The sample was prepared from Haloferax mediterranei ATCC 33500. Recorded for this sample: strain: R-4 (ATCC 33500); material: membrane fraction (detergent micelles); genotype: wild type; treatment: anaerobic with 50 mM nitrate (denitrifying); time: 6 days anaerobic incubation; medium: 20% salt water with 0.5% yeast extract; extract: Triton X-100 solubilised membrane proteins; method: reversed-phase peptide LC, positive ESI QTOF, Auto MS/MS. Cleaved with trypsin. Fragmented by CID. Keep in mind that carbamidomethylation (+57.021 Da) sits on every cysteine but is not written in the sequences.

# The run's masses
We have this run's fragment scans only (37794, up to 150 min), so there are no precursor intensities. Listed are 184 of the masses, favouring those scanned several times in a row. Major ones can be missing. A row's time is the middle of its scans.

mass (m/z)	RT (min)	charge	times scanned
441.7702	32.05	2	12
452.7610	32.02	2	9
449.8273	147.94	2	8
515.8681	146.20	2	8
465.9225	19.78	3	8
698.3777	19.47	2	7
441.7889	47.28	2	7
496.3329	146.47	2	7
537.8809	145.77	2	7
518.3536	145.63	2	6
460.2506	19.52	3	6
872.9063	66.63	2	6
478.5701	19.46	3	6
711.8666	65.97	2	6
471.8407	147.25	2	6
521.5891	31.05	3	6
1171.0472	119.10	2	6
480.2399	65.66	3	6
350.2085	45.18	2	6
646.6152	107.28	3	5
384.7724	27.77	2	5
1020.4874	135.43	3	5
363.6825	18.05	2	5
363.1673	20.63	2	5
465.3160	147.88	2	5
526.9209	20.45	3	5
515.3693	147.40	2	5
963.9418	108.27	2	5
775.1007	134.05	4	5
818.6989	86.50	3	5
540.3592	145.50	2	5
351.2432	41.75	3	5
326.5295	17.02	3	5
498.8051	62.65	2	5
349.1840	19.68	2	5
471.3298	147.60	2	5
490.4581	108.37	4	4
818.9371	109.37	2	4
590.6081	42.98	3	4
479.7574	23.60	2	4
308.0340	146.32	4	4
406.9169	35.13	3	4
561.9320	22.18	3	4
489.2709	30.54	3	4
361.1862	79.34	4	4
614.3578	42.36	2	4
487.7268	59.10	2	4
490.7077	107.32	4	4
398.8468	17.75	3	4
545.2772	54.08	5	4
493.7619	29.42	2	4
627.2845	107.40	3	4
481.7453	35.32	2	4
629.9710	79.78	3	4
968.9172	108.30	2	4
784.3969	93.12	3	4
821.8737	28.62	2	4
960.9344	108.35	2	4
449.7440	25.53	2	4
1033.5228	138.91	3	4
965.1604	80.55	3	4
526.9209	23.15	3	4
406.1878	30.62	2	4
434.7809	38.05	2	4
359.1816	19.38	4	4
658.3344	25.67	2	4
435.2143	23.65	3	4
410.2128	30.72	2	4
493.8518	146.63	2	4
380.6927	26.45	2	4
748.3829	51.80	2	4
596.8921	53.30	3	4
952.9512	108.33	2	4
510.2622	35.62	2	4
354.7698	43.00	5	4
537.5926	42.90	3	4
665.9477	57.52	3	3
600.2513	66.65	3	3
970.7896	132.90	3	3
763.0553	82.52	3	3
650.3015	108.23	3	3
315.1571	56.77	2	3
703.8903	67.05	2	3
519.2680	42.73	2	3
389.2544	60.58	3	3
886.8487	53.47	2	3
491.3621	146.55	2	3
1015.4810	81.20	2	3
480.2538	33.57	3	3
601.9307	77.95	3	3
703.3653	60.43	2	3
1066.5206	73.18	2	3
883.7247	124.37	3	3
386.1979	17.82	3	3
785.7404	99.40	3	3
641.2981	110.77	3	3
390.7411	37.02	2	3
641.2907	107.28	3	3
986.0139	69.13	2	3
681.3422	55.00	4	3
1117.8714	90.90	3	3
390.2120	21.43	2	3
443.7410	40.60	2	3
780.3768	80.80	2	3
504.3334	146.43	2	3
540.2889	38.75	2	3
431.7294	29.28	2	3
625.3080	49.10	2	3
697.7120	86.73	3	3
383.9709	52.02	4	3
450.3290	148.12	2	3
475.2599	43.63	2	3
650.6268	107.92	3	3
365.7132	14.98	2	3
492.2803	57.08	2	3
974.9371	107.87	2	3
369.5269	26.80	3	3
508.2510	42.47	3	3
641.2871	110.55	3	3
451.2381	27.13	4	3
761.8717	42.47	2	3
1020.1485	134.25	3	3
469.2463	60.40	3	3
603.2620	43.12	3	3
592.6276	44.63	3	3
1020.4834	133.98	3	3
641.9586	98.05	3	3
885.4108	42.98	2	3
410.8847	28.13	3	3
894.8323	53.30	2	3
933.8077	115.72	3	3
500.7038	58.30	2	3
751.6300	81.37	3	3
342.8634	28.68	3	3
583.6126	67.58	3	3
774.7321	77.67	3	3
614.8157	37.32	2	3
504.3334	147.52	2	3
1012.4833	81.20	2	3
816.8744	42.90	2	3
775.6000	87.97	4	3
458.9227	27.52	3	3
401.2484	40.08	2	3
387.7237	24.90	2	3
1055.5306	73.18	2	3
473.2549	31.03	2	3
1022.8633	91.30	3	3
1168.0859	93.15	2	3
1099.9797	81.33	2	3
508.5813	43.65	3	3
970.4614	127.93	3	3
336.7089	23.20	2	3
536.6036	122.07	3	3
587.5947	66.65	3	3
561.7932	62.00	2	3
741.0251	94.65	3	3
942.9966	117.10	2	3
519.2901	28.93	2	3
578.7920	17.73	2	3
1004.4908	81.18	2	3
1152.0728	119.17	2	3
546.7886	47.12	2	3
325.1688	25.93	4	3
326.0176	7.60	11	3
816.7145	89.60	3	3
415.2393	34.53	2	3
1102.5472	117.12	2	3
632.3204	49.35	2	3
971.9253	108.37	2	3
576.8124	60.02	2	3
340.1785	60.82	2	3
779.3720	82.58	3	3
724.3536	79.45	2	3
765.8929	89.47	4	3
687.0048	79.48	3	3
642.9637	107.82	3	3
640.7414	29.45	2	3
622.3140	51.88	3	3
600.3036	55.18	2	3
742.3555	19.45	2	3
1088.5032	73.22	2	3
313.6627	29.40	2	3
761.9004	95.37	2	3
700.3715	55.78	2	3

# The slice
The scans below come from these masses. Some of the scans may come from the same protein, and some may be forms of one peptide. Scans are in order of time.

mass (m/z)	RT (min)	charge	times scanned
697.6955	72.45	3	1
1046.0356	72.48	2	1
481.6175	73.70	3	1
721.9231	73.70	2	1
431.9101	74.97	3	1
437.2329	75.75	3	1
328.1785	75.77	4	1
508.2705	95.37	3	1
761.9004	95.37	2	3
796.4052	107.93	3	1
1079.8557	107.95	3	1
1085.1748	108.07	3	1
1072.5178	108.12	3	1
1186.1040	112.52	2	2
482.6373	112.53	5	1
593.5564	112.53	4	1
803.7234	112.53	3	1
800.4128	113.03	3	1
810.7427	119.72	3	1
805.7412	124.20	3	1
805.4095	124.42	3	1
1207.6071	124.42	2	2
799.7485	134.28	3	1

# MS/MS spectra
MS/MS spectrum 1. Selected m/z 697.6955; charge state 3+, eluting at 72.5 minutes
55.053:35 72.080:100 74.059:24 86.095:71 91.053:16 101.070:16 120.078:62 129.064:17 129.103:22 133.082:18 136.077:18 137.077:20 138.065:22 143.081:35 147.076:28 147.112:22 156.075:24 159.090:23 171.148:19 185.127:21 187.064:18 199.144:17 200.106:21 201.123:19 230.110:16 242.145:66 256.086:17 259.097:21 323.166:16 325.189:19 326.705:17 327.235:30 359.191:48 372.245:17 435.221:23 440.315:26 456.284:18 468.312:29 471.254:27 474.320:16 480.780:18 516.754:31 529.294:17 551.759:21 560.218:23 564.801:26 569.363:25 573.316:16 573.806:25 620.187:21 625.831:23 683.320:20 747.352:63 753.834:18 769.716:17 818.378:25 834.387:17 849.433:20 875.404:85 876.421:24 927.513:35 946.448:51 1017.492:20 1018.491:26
Candidate peptides:
- LAGLLTTQEFAAGAGETTPDK [99%]
Source protein: ABC transporter (HFX_1477, I3R4M5)
Peak identities: 74.059 = y1 2+ | 86.095 = imm L/I | 101.070 = imm Q | 120.078 = imm F | 147.112 = y1 | 185.127 = b2 | 242.145 = b3 | 359.191 = y3 | 468.312 = b5 | 569.363 = b6 | 747.352 = y7 | 818.378 = y8 | 875.404 = y9 | 927.513 = b9 | 946.448 = y10 | 1017.492 = y11

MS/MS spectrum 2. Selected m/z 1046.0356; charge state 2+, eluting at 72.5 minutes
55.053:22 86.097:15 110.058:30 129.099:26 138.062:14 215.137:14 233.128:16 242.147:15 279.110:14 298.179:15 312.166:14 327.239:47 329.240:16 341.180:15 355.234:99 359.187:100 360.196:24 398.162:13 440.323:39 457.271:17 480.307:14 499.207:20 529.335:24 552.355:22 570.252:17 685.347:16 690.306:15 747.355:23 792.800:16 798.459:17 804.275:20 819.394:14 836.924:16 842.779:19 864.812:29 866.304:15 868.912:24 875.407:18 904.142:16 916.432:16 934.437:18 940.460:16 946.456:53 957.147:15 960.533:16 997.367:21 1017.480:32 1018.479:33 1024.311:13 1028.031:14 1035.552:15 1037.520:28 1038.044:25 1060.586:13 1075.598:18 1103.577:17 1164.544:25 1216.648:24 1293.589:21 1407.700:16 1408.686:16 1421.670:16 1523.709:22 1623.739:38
Same neutral mass as scan 1, in a different charge state and at about the same time. The peaks in common include that scan's b3, y3, y7, y9, y10 and y11.
Candidate peptides:
- LAGLLTTQEFAAGAGETTPDK [99%]
Source protein: ABC transporter (HFX_1477, I3R4M5)
Peak identities: 86.097 = imm L/I | 242.147 = b3 | 327.239 = a4 | 341.180 = y3-H2O | 355.234 = b4 | 359.187 = y3 | 747.355 = y7 | 798.459 = b8 | 868.912 = y17 2+ | 875.407 = y9 | 946.456 = y10 | 1017.480 = y11 | 1018.479 = y11 13C | 1037.520 = prec-NH3 2+ | 1164.544 = y12 | 1216.648 = b12 | 1293.589 = y13 | 1421.670 = y14 | 1623.739 = y16

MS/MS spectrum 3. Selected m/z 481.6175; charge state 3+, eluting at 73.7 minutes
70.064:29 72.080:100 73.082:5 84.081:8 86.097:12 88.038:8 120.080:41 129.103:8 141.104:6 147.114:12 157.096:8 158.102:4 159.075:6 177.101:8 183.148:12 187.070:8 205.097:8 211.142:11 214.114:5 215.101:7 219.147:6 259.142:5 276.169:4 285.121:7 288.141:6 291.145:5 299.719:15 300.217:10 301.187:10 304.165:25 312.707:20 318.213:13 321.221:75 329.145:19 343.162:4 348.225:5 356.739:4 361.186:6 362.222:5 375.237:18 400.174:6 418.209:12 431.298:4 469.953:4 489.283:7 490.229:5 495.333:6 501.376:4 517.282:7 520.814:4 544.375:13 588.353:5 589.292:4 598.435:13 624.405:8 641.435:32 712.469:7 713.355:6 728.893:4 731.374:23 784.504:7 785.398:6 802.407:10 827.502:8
Candidate peptides:
- VGFVGGVDAPLIK(+43.01)K [80%]
- VGFVGGVDAPLIKK(+43.01) [10%]
The site of the modification is ambiguous.
Source protein: ABC transporter (HFX_1477, I3R4M5)
Peak identities (top candidate): 70.064 = imm P | 72.080 = imm V | 73.082 = imm V 13C | 84.081 = imm K-NH3 | 86.097 = imm L/I | 88.038 = imm D | 120.080 = imm F | 129.103 = a2 | 147.114 = y1 | 157.096 = b2 | 159.075 = internal DA-CO | 177.101 = internal GF-CO | 187.070 = internal DA | 205.097 = internal GF | 215.101 = internal VD | 276.169 = a3 | 301.187 = y2-NH3 | 304.165 = b3 | 312.707 = y5-NH3 2+ | 318.213 = y2 | 321.221 = y5 2+ | 329.145 = internal GGVD | 343.162 = internal GVDA | 348.225 = y6-NH3 2+ | 356.739 = y6 2+ | 361.186 = internal GFVG | 431.298 = y3 | 489.283 = a6 | 517.282 = b6 | 520.814 = y10 2+ | 544.375 = y4 | 624.405 = y5-NH3 | 641.435 = y5 | 712.469 = y6 | 713.355 = b8-H2O | 731.374 = b8 | 802.407 = b9 | 827.502 = y7

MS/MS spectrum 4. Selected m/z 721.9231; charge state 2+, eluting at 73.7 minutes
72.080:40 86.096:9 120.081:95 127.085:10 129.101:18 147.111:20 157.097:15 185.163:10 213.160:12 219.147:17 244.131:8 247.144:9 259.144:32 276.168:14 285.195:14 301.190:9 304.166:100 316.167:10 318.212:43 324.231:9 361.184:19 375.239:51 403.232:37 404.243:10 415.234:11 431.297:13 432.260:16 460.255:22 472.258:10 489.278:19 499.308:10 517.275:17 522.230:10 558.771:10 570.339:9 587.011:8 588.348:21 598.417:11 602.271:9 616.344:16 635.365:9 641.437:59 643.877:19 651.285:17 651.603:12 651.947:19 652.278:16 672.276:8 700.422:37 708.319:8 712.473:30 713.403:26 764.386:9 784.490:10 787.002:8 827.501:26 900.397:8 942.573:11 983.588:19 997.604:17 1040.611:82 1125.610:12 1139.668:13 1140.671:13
Candidate peptides:
- VGFVGGVDAPLIK(+43.01)K [90%]
Source protein: ABC transporter (HFX_1477, I3R4M5)
Peak identities: 72.080 = imm V | 86.096 = imm L/I | 120.081 = imm F | 129.101 = a2 | 147.111 = y1 | 157.097 = b2 | 219.147 = internal FV-CO | 247.144 = internal FV | 276.168 = a3 | 301.190 = y2-NH3 | 304.166 = b3 | 318.212 = y2 | 361.184 = internal GFVG | 375.239 = a4 | 403.232 = b4 | 431.297 = y3 | 432.260 = a5 | 460.255 = b5 | 489.278 = a6 | 517.275 = b6 | 570.339 = y11 2+ | 588.348 = a7 | 616.344 = b7 | 635.365 = y12-NH3 2+ | 641.437 = y5 | 643.877 = y12 2+ | 712.473 = y6 | 713.403 = prec-NH3 2+ | 827.501 = y7 | 983.588 = y9 | 1040.611 = y10 | 1125.610 = b12 | 1139.668 = y11 | 1140.671 = y11 13C

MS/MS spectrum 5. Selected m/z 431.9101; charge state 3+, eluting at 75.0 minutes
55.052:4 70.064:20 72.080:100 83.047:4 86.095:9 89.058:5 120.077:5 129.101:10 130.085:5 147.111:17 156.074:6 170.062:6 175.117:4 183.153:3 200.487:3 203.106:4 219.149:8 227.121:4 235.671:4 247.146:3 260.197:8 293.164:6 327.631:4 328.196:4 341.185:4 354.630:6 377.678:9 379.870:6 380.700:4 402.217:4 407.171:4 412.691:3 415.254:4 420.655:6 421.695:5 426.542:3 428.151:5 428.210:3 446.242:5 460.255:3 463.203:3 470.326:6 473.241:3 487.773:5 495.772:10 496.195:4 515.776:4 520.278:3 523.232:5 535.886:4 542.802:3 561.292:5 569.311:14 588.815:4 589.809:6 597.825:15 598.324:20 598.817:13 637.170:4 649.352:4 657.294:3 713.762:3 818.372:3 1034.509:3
Against scan 4, the neutral mass is about 149.12 Da lighter. The peaks in common include scan 4's b5 and y1. Moved by the same mass, divided by the ion's charge: scan 4's y11 2+ to 495.772 (y10 2+ here), y12 2+ to 569.311 (y11 2+ here).
Candidate peptides:
- VGFVGGVDAPLIK and a sodium ion in place of a proton (+21.982 Da), position not fixed by the fragments [90%]
Source protein: ABC transporter (HFX_1477, I3R4M5)
Peak identities: 70.064 = imm P | 72.080 = imm V | 86.095 = imm L/I | 120.077 = imm F | 129.101 = a2 | 130.085 = y1-NH3 | 147.111 = y1 | 235.671 = y4 2+ | 260.197 = y2 | 446.242 = y9 2+ | 460.255 = b5 | 470.326 = y4 | 495.772 = y10 2+ | 569.311 = y11 2+ | 588.815 = y12-H2O 2+ | 597.825 = y12 2+ | 598.324 = b7-H2O | 1034.509 = b11

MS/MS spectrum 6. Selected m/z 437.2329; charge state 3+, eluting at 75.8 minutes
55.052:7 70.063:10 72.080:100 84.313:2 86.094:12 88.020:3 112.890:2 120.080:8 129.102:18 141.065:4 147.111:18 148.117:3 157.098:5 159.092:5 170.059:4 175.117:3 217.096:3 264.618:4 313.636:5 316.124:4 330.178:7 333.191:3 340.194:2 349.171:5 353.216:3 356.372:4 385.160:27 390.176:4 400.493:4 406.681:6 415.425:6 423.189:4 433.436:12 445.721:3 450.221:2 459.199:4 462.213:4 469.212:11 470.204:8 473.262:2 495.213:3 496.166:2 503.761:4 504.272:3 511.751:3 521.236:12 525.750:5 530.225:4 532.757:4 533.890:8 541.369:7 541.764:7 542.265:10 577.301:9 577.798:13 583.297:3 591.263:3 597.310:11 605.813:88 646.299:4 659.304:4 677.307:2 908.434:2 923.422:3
Candidate peptides: no reliable match

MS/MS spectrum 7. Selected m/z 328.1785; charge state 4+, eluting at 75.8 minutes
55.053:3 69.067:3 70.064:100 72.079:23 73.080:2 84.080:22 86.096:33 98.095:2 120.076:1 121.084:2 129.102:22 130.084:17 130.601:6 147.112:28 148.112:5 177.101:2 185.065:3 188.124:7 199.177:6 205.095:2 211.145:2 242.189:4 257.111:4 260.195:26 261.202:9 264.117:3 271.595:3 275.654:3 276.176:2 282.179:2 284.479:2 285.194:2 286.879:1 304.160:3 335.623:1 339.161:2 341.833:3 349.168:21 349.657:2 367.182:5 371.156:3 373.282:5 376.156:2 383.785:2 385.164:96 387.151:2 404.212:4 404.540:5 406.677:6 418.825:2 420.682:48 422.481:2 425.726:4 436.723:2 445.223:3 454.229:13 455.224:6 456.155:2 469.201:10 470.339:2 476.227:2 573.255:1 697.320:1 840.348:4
Relative to scan 5, the neutral mass is about 15.98 Da heavier. The peaks in common include scan 5's y1 and y2. Shifted by that mass, divided by the ion's charge: scan 5's y9 2+ to 454.229.
Candidate peptides:
- VGFVGGVDAPLIK with a calcium ion in place of two protons (+37.947 Da) (unlocalised) [90%]
Source protein: ABC transporter (HFX_1477, I3R4M5)
Peak identities: 70.064 = imm P | 72.079 = imm V | 84.080 = imm K-NH3 | 86.096 = imm L/I | 129.102 = a2 | 130.084 = y1-NH3 | 130.601 = y2 2+ | 147.112 = y1 | 177.101 = internal GF-CO | 205.095 = internal GF | 260.195 = y2 | 276.176 = a3 | 282.179 = internal APL | 304.160 = b3 | 339.161 = y6-NH3 2+ | 373.282 = y3 | 425.726 = y8 2+ | 445.223 = y9-H2O 2+ | 454.229 = y9 2+ | 470.339 = y4 | 840.348 = b9

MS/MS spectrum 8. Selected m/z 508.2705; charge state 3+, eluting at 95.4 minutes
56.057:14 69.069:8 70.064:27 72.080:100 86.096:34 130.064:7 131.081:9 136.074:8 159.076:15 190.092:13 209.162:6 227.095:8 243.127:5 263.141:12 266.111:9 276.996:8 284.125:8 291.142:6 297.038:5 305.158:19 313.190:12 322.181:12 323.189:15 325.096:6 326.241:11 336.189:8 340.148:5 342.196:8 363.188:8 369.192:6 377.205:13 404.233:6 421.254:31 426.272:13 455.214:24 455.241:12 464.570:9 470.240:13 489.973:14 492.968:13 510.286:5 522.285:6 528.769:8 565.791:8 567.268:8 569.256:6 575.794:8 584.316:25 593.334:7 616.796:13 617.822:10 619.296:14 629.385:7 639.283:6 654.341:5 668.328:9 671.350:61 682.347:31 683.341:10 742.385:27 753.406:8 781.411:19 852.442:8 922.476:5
Candidate peptides:
- LPELDNVASYVFR [99%]
Source protein: ABC transporter (HFX_1477, I3R4M5)
Peak identities: 70.064 = imm P | 72.080 = imm V | 86.096 = imm L/I | 131.081 = internal AS-CO | 136.074 = imm Y | 159.076 = internal AS | 305.158 = y2-NH3 | 322.181 = y2 | 363.188 = y6-NH3 2+ | 404.233 = y3-NH3 | 421.254 = y3 | 455.214 = internal PELD | 569.256 = internal PELDN | 584.316 = y4 | 671.350 = y5 | 742.385 = y6 | 753.406 = a7 | 781.411 = b7 | 852.442 = b8

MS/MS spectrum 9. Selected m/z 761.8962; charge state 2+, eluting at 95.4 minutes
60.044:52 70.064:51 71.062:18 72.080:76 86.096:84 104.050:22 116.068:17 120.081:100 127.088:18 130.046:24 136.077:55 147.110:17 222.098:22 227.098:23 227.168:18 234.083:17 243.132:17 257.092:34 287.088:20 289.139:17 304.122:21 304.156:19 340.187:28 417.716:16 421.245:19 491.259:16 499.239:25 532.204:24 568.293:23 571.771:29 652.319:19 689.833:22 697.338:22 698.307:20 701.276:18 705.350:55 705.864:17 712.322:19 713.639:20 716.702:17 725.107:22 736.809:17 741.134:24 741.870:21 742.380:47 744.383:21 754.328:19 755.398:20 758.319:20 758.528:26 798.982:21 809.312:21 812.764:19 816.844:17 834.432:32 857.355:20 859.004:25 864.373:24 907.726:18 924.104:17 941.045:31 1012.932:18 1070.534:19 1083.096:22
Candidate peptides:
- LPELDNVASYVFR [90%]
Source protein: ABC transporter (HFX_1477, I3R4M5)
Peak identities: 60.044 = imm S | 70.064 = imm P | 72.080 = imm V | 86.096 = imm L/I | 120.081 = imm F | 136.077 = imm Y | 340.187 = b3 | 421.245 = y3 | 568.293 = b5 | 705.350 = y12 2+ | 742.380 = y6 | 834.432 = b8-H2O | 1070.534 = y9

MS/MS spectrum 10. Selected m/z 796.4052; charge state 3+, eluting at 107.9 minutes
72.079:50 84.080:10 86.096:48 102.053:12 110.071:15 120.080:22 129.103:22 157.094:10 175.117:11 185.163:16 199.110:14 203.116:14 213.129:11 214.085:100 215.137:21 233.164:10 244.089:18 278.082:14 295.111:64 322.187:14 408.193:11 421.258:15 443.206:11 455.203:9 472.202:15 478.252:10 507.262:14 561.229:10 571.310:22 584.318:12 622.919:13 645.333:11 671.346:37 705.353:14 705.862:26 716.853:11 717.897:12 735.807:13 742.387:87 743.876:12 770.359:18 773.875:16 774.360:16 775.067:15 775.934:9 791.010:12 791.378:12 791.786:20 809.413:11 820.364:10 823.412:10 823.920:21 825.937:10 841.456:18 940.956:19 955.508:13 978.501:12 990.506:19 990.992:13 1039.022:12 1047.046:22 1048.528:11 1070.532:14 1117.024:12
Compared with scan 8, the neutral mass is about 864.40 Da heavier. Recurring here: scan 8's y2, y3, y4, y5 and y6.
Candidate peptides:
- FM(+15.99)LVDDKLPELDNVASYVFR [99%]
Source protein: ABC transporter (HFX_1477, I3R4M5)
Peak identities: 72.079 = imm V | 84.080 = imm K-NH3 | 86.096 = imm L/I | 120.080 = imm F | 175.117 = y1 | 295.111 = b2 | 322.187 = y2 | 408.193 = b3 | 421.258 = y3 | 472.202 = internal ELDN | 478.252 = y8 2+ | 507.262 = b4 | 584.318 = y4 | 671.346 = y5 | 705.353 = y12 2+ | 716.853 = b12 2+ | 742.387 = y6 | 773.875 = b13 2+ | 775.067 = prec-CH4SO 3+ | 823.412 = b14 2+ | 825.937 = y14 2+ | 841.456 = y7 | 955.508 = y8 | 978.501 = b8 | 990.506 = y17 2+ | 1047.046 = y18 2+ | 1070.532 = y9

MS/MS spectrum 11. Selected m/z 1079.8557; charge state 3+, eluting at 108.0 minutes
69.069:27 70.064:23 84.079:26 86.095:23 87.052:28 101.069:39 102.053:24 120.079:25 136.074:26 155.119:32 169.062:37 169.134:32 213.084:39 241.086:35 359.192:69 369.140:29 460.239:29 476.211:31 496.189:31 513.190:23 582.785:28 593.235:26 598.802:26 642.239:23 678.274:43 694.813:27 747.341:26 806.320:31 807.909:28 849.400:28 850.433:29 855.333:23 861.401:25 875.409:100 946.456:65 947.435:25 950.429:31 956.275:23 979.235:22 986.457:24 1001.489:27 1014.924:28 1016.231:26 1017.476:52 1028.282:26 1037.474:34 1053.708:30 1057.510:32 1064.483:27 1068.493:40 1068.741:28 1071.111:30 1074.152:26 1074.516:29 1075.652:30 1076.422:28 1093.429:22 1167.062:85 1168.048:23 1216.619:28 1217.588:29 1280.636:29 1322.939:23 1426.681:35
Candidate peptides:
- EEQGSFQVGYLAGLLTTQEFAAGAGETTPDK with a sodium ion in place of a proton (+21.982 Da) (unlocalised) [40%]
- none of these [60%]
Source protein: ABC transporter (HFX_1477, I3R4M5), if the peptide is right
Peak identities: 70.064 = imm P | 86.095 = imm L/I | 102.053 = a1 | 120.079 = imm F | 136.074 = imm Y | 241.086 = b2-H2O | 359.192 = y3 | 369.140 = b3-H2O | 460.239 = y4 | 513.190 = b5-H2O | 582.785 = y12 2+ | 678.274 = b6 | 747.341 = y7 | 806.320 = b7 | 875.409 = y9 | 946.456 = y10 | 1017.476 = y11 | 1074.152 = prec-NH3 3+ | 1167.062 = y23 2+ | 1216.619 = y24 2+ | 1280.636 = y25 2+

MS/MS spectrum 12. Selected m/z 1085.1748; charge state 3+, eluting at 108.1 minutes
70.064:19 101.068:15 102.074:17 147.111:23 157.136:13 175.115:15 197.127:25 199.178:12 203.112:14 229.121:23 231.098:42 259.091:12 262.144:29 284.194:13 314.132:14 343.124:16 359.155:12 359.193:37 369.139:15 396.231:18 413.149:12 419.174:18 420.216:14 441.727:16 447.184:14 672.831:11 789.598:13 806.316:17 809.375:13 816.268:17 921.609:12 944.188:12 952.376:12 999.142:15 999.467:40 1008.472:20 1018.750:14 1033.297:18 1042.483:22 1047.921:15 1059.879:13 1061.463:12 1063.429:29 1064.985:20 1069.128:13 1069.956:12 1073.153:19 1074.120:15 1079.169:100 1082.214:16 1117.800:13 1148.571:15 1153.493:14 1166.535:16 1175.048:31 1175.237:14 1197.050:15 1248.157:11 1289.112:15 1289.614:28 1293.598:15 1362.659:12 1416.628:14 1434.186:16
Candidate peptides: not identified

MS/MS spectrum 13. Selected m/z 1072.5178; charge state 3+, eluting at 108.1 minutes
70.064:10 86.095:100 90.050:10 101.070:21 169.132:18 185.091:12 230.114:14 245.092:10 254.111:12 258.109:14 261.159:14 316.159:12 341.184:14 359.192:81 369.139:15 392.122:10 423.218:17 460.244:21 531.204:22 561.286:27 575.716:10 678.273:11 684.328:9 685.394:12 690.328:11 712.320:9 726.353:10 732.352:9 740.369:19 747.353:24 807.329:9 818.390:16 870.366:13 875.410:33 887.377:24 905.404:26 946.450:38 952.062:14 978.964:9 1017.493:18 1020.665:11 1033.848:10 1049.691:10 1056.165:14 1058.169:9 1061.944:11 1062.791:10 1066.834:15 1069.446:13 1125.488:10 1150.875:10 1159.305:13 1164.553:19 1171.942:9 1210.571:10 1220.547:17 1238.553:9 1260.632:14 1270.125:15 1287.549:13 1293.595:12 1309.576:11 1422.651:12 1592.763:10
Relative to scan 1, the neutral mass is about 1124.47 Da heavier. The peaks in common include that scan's y3, y7, y8, y9, y10 and y11.
Candidate peptides:
- EEQGSFQVGYLAGLLTTQEFAAGAGETTPDK [99%]
Source protein: ABC transporter (HFX_1477, I3R4M5)
Peak identities: 70.064 = imm P | 86.095 = imm L/I | 101.070 = imm Q | 230.114 = internal TQ | 258.109 = internal EQ | 341.184 = y3-H2O | 359.192 = y3 | 369.139 = b3-H2O | 460.244 = y4 | 531.204 = b5 | 561.286 = y5 | 678.273 = b6 | 690.328 = y6 | 747.353 = y7 | 818.390 = y8 | 875.410 = y9 | 905.404 = b8 | 946.450 = y10 | 1017.493 = y11 | 1066.834 = prec-NH3 3+ | 1125.488 = b10 | 1164.553 = y12 | 1210.571 = a11 | 1220.547 = b11-H2O | 1238.553 = b11 | 1260.632 = y25-H2O 2+ | 1293.595 = y13

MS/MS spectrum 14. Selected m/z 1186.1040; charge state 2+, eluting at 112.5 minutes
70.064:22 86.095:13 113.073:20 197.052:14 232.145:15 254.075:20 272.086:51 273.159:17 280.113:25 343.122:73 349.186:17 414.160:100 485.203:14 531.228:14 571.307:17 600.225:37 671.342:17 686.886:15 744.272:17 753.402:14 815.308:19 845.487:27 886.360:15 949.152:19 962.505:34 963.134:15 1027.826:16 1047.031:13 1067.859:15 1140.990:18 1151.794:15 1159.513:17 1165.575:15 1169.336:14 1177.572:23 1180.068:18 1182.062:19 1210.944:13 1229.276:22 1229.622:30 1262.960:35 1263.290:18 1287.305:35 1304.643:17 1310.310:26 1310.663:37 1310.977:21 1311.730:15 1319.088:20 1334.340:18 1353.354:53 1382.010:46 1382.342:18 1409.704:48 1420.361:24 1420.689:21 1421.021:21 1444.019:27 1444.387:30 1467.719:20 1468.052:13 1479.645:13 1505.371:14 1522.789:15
Compared with scan 10, this peptide measures about 16.00 Da lighter. Shared peaks include scan 10's y5 and y18 2+. Shifted by that mass: scan 10's b8 to 962.505.
Candidate peptides:
- FMLVDDKLPELDNVASYVFR [60%]
- none of these [40%]
Source protein: ABC transporter (HFX_1477, I3R4M5), if the peptide is right
Peak identities: 70.064 = imm P | 86.095 = imm L/I | 671.342 = y5 | 962.505 = b8 | 1047.031 = y18 2+ | 1177.572 = prec-NH3 2+ | 1409.704 = y12 | 1522.789 = y13

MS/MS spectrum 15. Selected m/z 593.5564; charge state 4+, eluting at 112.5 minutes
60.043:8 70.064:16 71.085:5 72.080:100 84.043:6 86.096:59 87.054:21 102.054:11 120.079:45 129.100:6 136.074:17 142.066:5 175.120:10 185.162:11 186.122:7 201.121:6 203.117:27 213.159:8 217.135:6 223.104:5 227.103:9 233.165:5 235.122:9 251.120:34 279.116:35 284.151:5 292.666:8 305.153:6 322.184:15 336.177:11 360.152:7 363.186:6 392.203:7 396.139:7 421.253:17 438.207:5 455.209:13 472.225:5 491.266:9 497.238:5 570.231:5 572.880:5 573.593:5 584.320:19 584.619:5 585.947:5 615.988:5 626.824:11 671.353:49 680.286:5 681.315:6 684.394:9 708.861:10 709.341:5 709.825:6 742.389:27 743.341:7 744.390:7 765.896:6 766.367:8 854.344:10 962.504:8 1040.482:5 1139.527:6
Relative to scan 10, the neutral mass is about 16.00 Da lighter. Shared peaks include that scan's y1, y2, y3, y4, y5 and y6. Moved by the same mass, divided by the ion's charge: scan 10's b2 to 279.116, b3 to 392.203, b4 to 491.266, b8 to 962.504, b12 2+ to 708.861.
Candidate peptides:
- FMLVDDKLPELDNVASYVFR [99%]
Source protein: ABC transporter (HFX_1477, I3R4M5)
Peak identities: 60.043 = imm S | 70.064 = imm P | 72.080 = imm V | 84.043 = imm E-H2O | 86.096 = imm L/I | 87.054 = imm N | 102.054 = imm E | 120.079 = imm F | 136.074 = imm Y | 175.120 = y1 | 213.159 = internal LV | 227.103 = internal PE | 251.120 = a2 | 279.116 = b2 | 284.151 = y4-NH3 2+ | 292.666 = y4 2+ | 322.184 = y2 | 336.177 = y5 2+ | 363.186 = y6-NH3 2+ | 392.203 = b3 | 421.253 = y3 | 491.266 = b4 | 497.238 = internal SYVF | 584.320 = y4 | 671.353 = y5 | 708.861 = b12 2+ | 742.389 = y6 | 962.504 = b8

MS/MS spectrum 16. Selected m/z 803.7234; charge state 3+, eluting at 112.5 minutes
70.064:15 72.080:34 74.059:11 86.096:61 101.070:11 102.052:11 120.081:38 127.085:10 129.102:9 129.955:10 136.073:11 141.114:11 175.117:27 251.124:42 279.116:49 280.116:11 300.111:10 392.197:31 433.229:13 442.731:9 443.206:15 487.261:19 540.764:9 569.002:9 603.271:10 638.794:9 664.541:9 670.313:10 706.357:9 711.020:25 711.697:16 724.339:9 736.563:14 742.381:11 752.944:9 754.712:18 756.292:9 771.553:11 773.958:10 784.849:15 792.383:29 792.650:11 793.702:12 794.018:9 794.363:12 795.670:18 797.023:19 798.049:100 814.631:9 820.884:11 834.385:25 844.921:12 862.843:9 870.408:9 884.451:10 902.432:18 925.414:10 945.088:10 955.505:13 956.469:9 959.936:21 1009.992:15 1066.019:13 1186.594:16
Relative to scan 15, the neutral mass is about 37.95 Da heavier. Shared peaks include that scan's b2, b3, y1 and y6.
Candidate peptides:
- FMLVDDKLPELDNVASYVFR plus a calcium ion in place of two protons (+37.947 Da), site not determined [90%]
Source protein: ABC transporter (HFX_1477, I3R4M5)
Peak identities: 70.064 = imm P | 72.080 = imm V | 86.096 = imm L/I | 120.081 = imm F | 136.073 = imm Y | 175.117 = y1 | 251.124 = a2 | 279.116 = b2 | 392.197 = b3 | 670.313 = b11 2+ | 711.020 = y18 3+ | 724.339 = y12 2+ | 742.381 = y6 | 784.849 = b13 2+ | 798.049 = prec-NH3 3+ | 834.385 = b14 2+ | 844.921 = y14 2+ | 902.432 = y15 2+ | 955.505 = y8 | 959.936 = y16 2+ | 1066.019 = y18 2+

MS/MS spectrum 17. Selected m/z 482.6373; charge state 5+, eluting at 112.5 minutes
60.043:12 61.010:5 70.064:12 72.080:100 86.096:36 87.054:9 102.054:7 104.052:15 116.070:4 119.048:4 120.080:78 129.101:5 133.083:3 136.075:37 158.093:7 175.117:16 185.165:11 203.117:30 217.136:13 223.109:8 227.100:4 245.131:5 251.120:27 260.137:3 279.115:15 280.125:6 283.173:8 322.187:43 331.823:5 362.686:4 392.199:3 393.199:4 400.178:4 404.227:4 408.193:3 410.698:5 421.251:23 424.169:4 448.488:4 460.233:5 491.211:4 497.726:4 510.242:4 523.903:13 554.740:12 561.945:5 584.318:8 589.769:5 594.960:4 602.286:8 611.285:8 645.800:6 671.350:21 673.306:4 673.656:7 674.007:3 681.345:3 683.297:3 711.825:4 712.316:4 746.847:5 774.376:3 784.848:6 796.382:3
The same neutral mass as scan 16, at another charge and at about the same time. A modification may sit on another residue here, which would move the fragments between the two sites. Shared peaks include that scan's b2, b3, b13 2+ and y1.
Candidate peptides:
- FMLVDDKLPELDNVASYVFR with a calcium ion in place of two protons (+37.947 Da); the site is not settled [90%]
Source protein: ABC transporter (HFX_1477, I3R4M5)
Peak identities: 60.043 = imm S | 70.064 = imm P | 72.080 = imm V | 86.096 = imm L/I | 102.054 = imm E | 104.052 = imm M | 120.080 = imm F | 136.075 = imm Y | 158.093 = y1-NH3 | 175.117 = y1 | 217.136 = internal ML-CO | 245.131 = internal ML | 251.120 = a2 | 279.115 = b2 | 322.187 = y2 | 392.199 = b3 | 404.227 = y3-NH3 | 421.251 = y3 | 554.740 = y9 2+ | 584.318 = y4 | 611.285 = y10 2+ | 671.350 = y5 | 784.848 = b13 2+

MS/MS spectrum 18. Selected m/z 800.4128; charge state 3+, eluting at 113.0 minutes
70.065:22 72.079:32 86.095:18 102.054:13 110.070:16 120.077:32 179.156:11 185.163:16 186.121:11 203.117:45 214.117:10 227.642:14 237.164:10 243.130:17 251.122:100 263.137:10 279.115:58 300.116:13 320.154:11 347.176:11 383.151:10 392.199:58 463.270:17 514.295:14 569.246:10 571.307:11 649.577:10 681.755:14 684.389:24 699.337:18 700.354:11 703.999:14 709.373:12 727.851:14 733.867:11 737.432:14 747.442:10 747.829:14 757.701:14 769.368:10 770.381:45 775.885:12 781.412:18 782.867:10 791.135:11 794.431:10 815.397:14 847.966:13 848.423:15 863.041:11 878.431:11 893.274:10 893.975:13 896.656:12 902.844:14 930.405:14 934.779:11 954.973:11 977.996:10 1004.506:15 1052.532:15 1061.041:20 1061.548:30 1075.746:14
Candidate peptides:
- FMLVDDKLPELDNVAS(+27.99)YVFR [35%]
- none of these [65%]
Source protein: ABC transporter (HFX_1477, I3R4M5), if the peptide is right
Peak identities: 70.065 = imm P | 72.079 = imm V | 86.095 = imm L/I | 102.054 = imm E | 251.122 = a2 | 279.115 = b2 | 392.199 = b3 | 699.337 = y5 | 700.354 = b12-NH3 2+ | 770.381 = y6 | 775.885 = y13 2+ | 815.397 = b14 2+ | 954.973 = y16 2+ | 1004.506 = y17 2+ | 1052.532 = y18-NH3 2+ | 1061.041 = y18 2+ | 1061.548 = y18 2+ 13C

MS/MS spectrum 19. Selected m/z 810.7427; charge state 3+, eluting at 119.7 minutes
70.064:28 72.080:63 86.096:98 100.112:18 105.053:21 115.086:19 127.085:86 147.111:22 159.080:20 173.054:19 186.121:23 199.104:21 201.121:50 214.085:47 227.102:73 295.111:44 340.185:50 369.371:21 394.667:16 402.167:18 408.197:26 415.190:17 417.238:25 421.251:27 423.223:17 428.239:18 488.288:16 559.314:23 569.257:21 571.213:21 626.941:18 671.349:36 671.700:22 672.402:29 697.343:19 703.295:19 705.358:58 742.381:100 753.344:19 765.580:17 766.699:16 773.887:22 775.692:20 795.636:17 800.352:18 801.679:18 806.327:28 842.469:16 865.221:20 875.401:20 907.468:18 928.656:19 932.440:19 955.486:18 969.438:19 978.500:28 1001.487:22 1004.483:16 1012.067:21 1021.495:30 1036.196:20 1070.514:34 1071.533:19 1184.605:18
Candidate peptides:
- FM(+15.99)LVDDK(+43.01)LPELDNVASYVFR [35%]
- none of these [65%]
Source protein: ABC transporter (HFX_1477, I3R4M5), if the peptide is right
Peak identities: 70.064 = imm P | 72.080 = imm V | 86.096 = imm L/I | 295.111 = b2 | 340.185 = internal LPE | 408.197 = b3 | 421.251 = y3 | 671.349 = y5 | 705.358 = y12 2+ | 742.381 = y6 | 955.486 = y8 | 1004.483 = b8-NH3 | 1021.495 = b8 | 1070.514 = y9

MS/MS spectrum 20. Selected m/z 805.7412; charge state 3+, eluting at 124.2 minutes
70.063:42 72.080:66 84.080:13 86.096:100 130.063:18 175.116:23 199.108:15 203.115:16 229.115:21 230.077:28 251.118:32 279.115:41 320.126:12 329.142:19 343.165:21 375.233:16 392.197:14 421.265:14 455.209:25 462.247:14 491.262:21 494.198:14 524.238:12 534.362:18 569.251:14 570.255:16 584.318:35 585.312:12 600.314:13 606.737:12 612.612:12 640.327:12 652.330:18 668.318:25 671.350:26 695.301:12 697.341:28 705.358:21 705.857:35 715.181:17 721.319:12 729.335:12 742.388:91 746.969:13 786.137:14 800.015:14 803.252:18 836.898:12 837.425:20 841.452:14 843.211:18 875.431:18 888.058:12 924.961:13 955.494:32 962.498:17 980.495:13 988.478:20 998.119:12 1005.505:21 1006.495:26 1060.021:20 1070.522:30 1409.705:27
Candidate peptides:
- (+27.99)-FM(+15.99)LVDDKLPELDNVASYVFR [35%]
- none of these [65%]
Source protein: ABC transporter (HFX_1477, I3R4M5), if the peptide is right
Peak identities: 70.063 = imm P | 72.080 = imm V | 84.080 = imm K-NH3 | 86.096 = imm L/I | 175.116 = y1 | 230.077 = internal DN | 329.142 = internal DNV | 584.318 = y4 | 671.350 = y5 | 705.358 = y12 2+ | 705.857 = y12 2+ 13C | 742.388 = y6 | 837.425 = b14 2+ | 841.452 = y7 | 955.494 = y8 | 988.478 = b8-H2O | 1006.495 = b8 | 1070.522 = y9 | 1409.705 = y12

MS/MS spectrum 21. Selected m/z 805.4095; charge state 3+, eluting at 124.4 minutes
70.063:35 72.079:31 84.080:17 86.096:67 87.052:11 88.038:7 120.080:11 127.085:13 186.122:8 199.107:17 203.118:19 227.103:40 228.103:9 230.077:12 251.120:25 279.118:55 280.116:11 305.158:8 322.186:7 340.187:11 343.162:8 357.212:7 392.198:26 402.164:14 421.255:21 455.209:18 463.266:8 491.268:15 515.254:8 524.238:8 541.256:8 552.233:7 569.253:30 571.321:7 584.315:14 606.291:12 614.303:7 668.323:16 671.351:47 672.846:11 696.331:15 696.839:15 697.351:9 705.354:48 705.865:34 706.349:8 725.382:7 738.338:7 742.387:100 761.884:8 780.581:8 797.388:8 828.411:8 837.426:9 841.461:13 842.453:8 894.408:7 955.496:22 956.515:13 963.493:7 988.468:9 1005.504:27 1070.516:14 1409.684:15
Against scan 15, the neutral mass is about 43.01 Da heavier. Shared peaks include scan 15's b2, b3, b4, y2, y3, y4, y5 and y6. Moved by the same mass: scan 15's b8 to 1005.504.
Candidate peptides:
- FMLVDDK(+43.01)LPELDNVASYVFR [90%]
Source protein: ABC transporter (HFX_1477, I3R4M5)
Peak identities: 70.063 = imm P | 72.079 = imm V | 86.096 = imm L/I | 88.038 = imm D | 120.080 = imm F | 199.107 = internal PE-CO | 227.103 = internal PE | 230.077 = internal DN | 251.120 = a2 | 279.118 = b2 | 305.158 = y2-NH3 | 322.186 = y2 | 340.187 = internal LPE | 343.162 = internal LDN | 392.198 = b3 | 421.255 = y3 | 455.209 = internal PELD | 491.268 = b4 | 569.253 = internal PELDN | 584.315 = y4 | 606.291 = b5 | 668.323 = internal PELDNV | 671.351 = y5 | 672.846 = b11 2+ | 696.839 = y12-NH3 2+ | 705.354 = y12 2+ | 742.387 = y6 | 761.884 = y13 2+ | 828.411 = b14-NH3 2+ | 841.461 = y7 | 955.496 = y8 | 988.468 = b8-NH3 | 1005.504 = b8 | 1070.516 = y9 | 1409.684 = y12

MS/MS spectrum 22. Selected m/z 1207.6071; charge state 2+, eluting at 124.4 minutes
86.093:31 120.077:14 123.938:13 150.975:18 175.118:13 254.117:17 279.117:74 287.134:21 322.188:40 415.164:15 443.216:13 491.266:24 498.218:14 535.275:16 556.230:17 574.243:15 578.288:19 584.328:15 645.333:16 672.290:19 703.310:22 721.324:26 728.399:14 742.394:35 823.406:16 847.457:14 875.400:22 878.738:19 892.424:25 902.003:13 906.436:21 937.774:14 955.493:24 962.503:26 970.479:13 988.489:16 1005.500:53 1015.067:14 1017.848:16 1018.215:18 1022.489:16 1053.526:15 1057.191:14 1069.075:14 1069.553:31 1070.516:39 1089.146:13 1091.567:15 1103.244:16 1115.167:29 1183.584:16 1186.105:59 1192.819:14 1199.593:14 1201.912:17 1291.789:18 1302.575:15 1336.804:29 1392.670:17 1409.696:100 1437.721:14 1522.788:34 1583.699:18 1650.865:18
The same neutral mass as scan 21, at another charge and at about the same time. The peaks in common include scan 21's b4, b8, y2, y4, y6, y8, y9 and y12.
Candidate peptides:
- FMLVDDK(+43.01)LPELDNVASYVFR [90%]
Source protein: ABC transporter (HFX_1477, I3R4M5)
Peak identities: 175.118 = y1 | 279.117 = b2 | 287.134 = internal DK(+43.01) | 322.188 = y2 | 443.216 = internal LVDD | 491.266 = b4 | 584.328 = y4 | 703.310 = b6-H2O | 721.324 = b6 | 742.394 = y6 | 847.457 = y14 2+ | 875.400 = b7-NH3 | 892.424 = b7 | 955.493 = y8 | 988.489 = b8-NH3 | 1005.500 = b8 | 1070.516 = y9 | 1392.670 = y12-NH3 | 1409.696 = y12 | 1522.788 = y13

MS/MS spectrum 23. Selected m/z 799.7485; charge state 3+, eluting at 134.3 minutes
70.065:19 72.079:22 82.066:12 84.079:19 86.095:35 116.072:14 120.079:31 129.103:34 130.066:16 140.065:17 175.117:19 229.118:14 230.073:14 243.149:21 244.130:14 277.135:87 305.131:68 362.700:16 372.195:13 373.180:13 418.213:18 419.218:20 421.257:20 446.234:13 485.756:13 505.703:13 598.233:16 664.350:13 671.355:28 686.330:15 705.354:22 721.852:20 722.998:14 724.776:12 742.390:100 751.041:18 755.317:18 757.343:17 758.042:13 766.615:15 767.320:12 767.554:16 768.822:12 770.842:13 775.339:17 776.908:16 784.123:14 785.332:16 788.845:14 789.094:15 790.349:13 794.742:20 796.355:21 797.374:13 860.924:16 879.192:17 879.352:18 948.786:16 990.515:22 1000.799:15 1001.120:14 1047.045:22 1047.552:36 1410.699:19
Candidate peptides:
- (+26.02)-FMLVDDKLPELDNVASYVFR [35%]
- none of these [65%]
Source protein: ABC transporter (HFX_1477, I3R4M5), if the peptide is right
Peak identities: 70.065 = imm P | 72.079 = imm V | 84.079 = imm K-NH3 | 86.095 = imm L/I | 120.079 = imm F | 175.117 = y1 | 229.118 = internal LD | 244.130 = internal DK | 277.135 = a2 | 305.131 = b2 | 418.213 = b3 | 421.257 = y3 | 485.756 = b8-H2O 2+ | 664.350 = b11 2+ | 671.355 = y5 | 705.354 = y12 2+ | 721.852 = b12 2+ | 742.390 = y6 | 990.515 = y17 2+ | 1047.045 = y18 2+ | 1047.552 = y18 2+ 13C

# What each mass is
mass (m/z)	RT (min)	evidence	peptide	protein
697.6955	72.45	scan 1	LAGLLTTQEFAAGAGETTPDK	ABC transporter (I3R4M5)
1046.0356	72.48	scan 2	LAGLLTTQEFAAGAGETTPDK	ABC transporter (I3R4M5)
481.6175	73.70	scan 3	VGFVGGVDAPLIK(+43.01)K (site uncertain)	ABC transporter (I3R4M5)
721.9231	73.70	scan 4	VGFVGGVDAPLIK(+43.01)K	ABC transporter (I3R4M5)
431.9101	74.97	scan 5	VGFVGGVDAPLIK with a sodium ion in place of a proton (+21.982 Da) (unlocalised)	ABC transporter (I3R4M5)
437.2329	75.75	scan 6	no label	-
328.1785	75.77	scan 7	VGFVGGVDAPLIK plus a calcium ion in place of two protons (+37.947 Da), site not determined	ABC transporter (I3R4M5)
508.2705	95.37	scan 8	LPELDNVASYVFR	ABC transporter (I3R4M5)
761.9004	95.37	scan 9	LPELDNVASYVFR	ABC transporter (I3R4M5)
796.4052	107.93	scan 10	FM(+15.99)LVDDKLPELDNVASYVFR	ABC transporter (I3R4M5)
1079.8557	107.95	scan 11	EEQGSFQVGYLAGLLTTQEFAAGAGETTPDK and a sodium ion in place of a proton (+21.982 Da), position not fixed by the fragments (only a guess)	ABC transporter (I3R4M5), if the peptide is right
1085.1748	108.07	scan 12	no label	-
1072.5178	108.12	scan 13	EEQGSFQVGYLAGLLTTQEFAAGAGETTPDK	ABC transporter (I3R4M5)
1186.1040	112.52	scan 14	FMLVDDKLPELDNVASYVFR (uncertain)	ABC transporter (I3R4M5), if the peptide is right
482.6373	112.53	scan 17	FMLVDDKLPELDNVASYVFR, carrying a calcium ion in place of two protons (+37.947 Da) at an undetermined site	ABC transporter (I3R4M5)
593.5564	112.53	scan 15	FMLVDDKLPELDNVASYVFR	ABC transporter (I3R4M5)
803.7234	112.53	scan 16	FMLVDDKLPELDNVASYVFR plus a calcium ion in place of two protons (+37.947 Da), site not determined	ABC transporter (I3R4M5)
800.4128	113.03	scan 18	FMLVDDKLPELDNVAS(+27.99)YVFR (only a guess)	ABC transporter (I3R4M5), if the peptide is right
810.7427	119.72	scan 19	FM(+15.99)LVDDK(+43.01)LPELDNVASYVFR (only a guess)	ABC transporter (I3R4M5), if the peptide is right
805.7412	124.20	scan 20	(+27.99)-FM(+15.99)LVDDKLPELDNVASYVFR (only a guess)	ABC transporter (I3R4M5), if the peptide is right
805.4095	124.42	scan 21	FMLVDDK(+43.01)LPELDNVASYVFR	ABC transporter (I3R4M5)
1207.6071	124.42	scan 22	FMLVDDK(+43.01)LPELDNVASYVFR	ABC transporter (I3R4M5)
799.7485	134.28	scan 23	(+26.02)-FMLVDDKLPELDNVASYVFR (only a guess)	ABC transporter (I3R4M5), if the peptide is right

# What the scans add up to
- Scans 1, 2, 3, 4, 5, 7, 8, 9, 10, 13, 15, 16, 17, 21 and 22: 6 peptides of ABC transporter (HFX_1477, I3R4M5). These scans cover residues 143-193 and 196-209 of its 374 residues. Scans 11, 14, 18, 19, 20 and 23 may belong here too.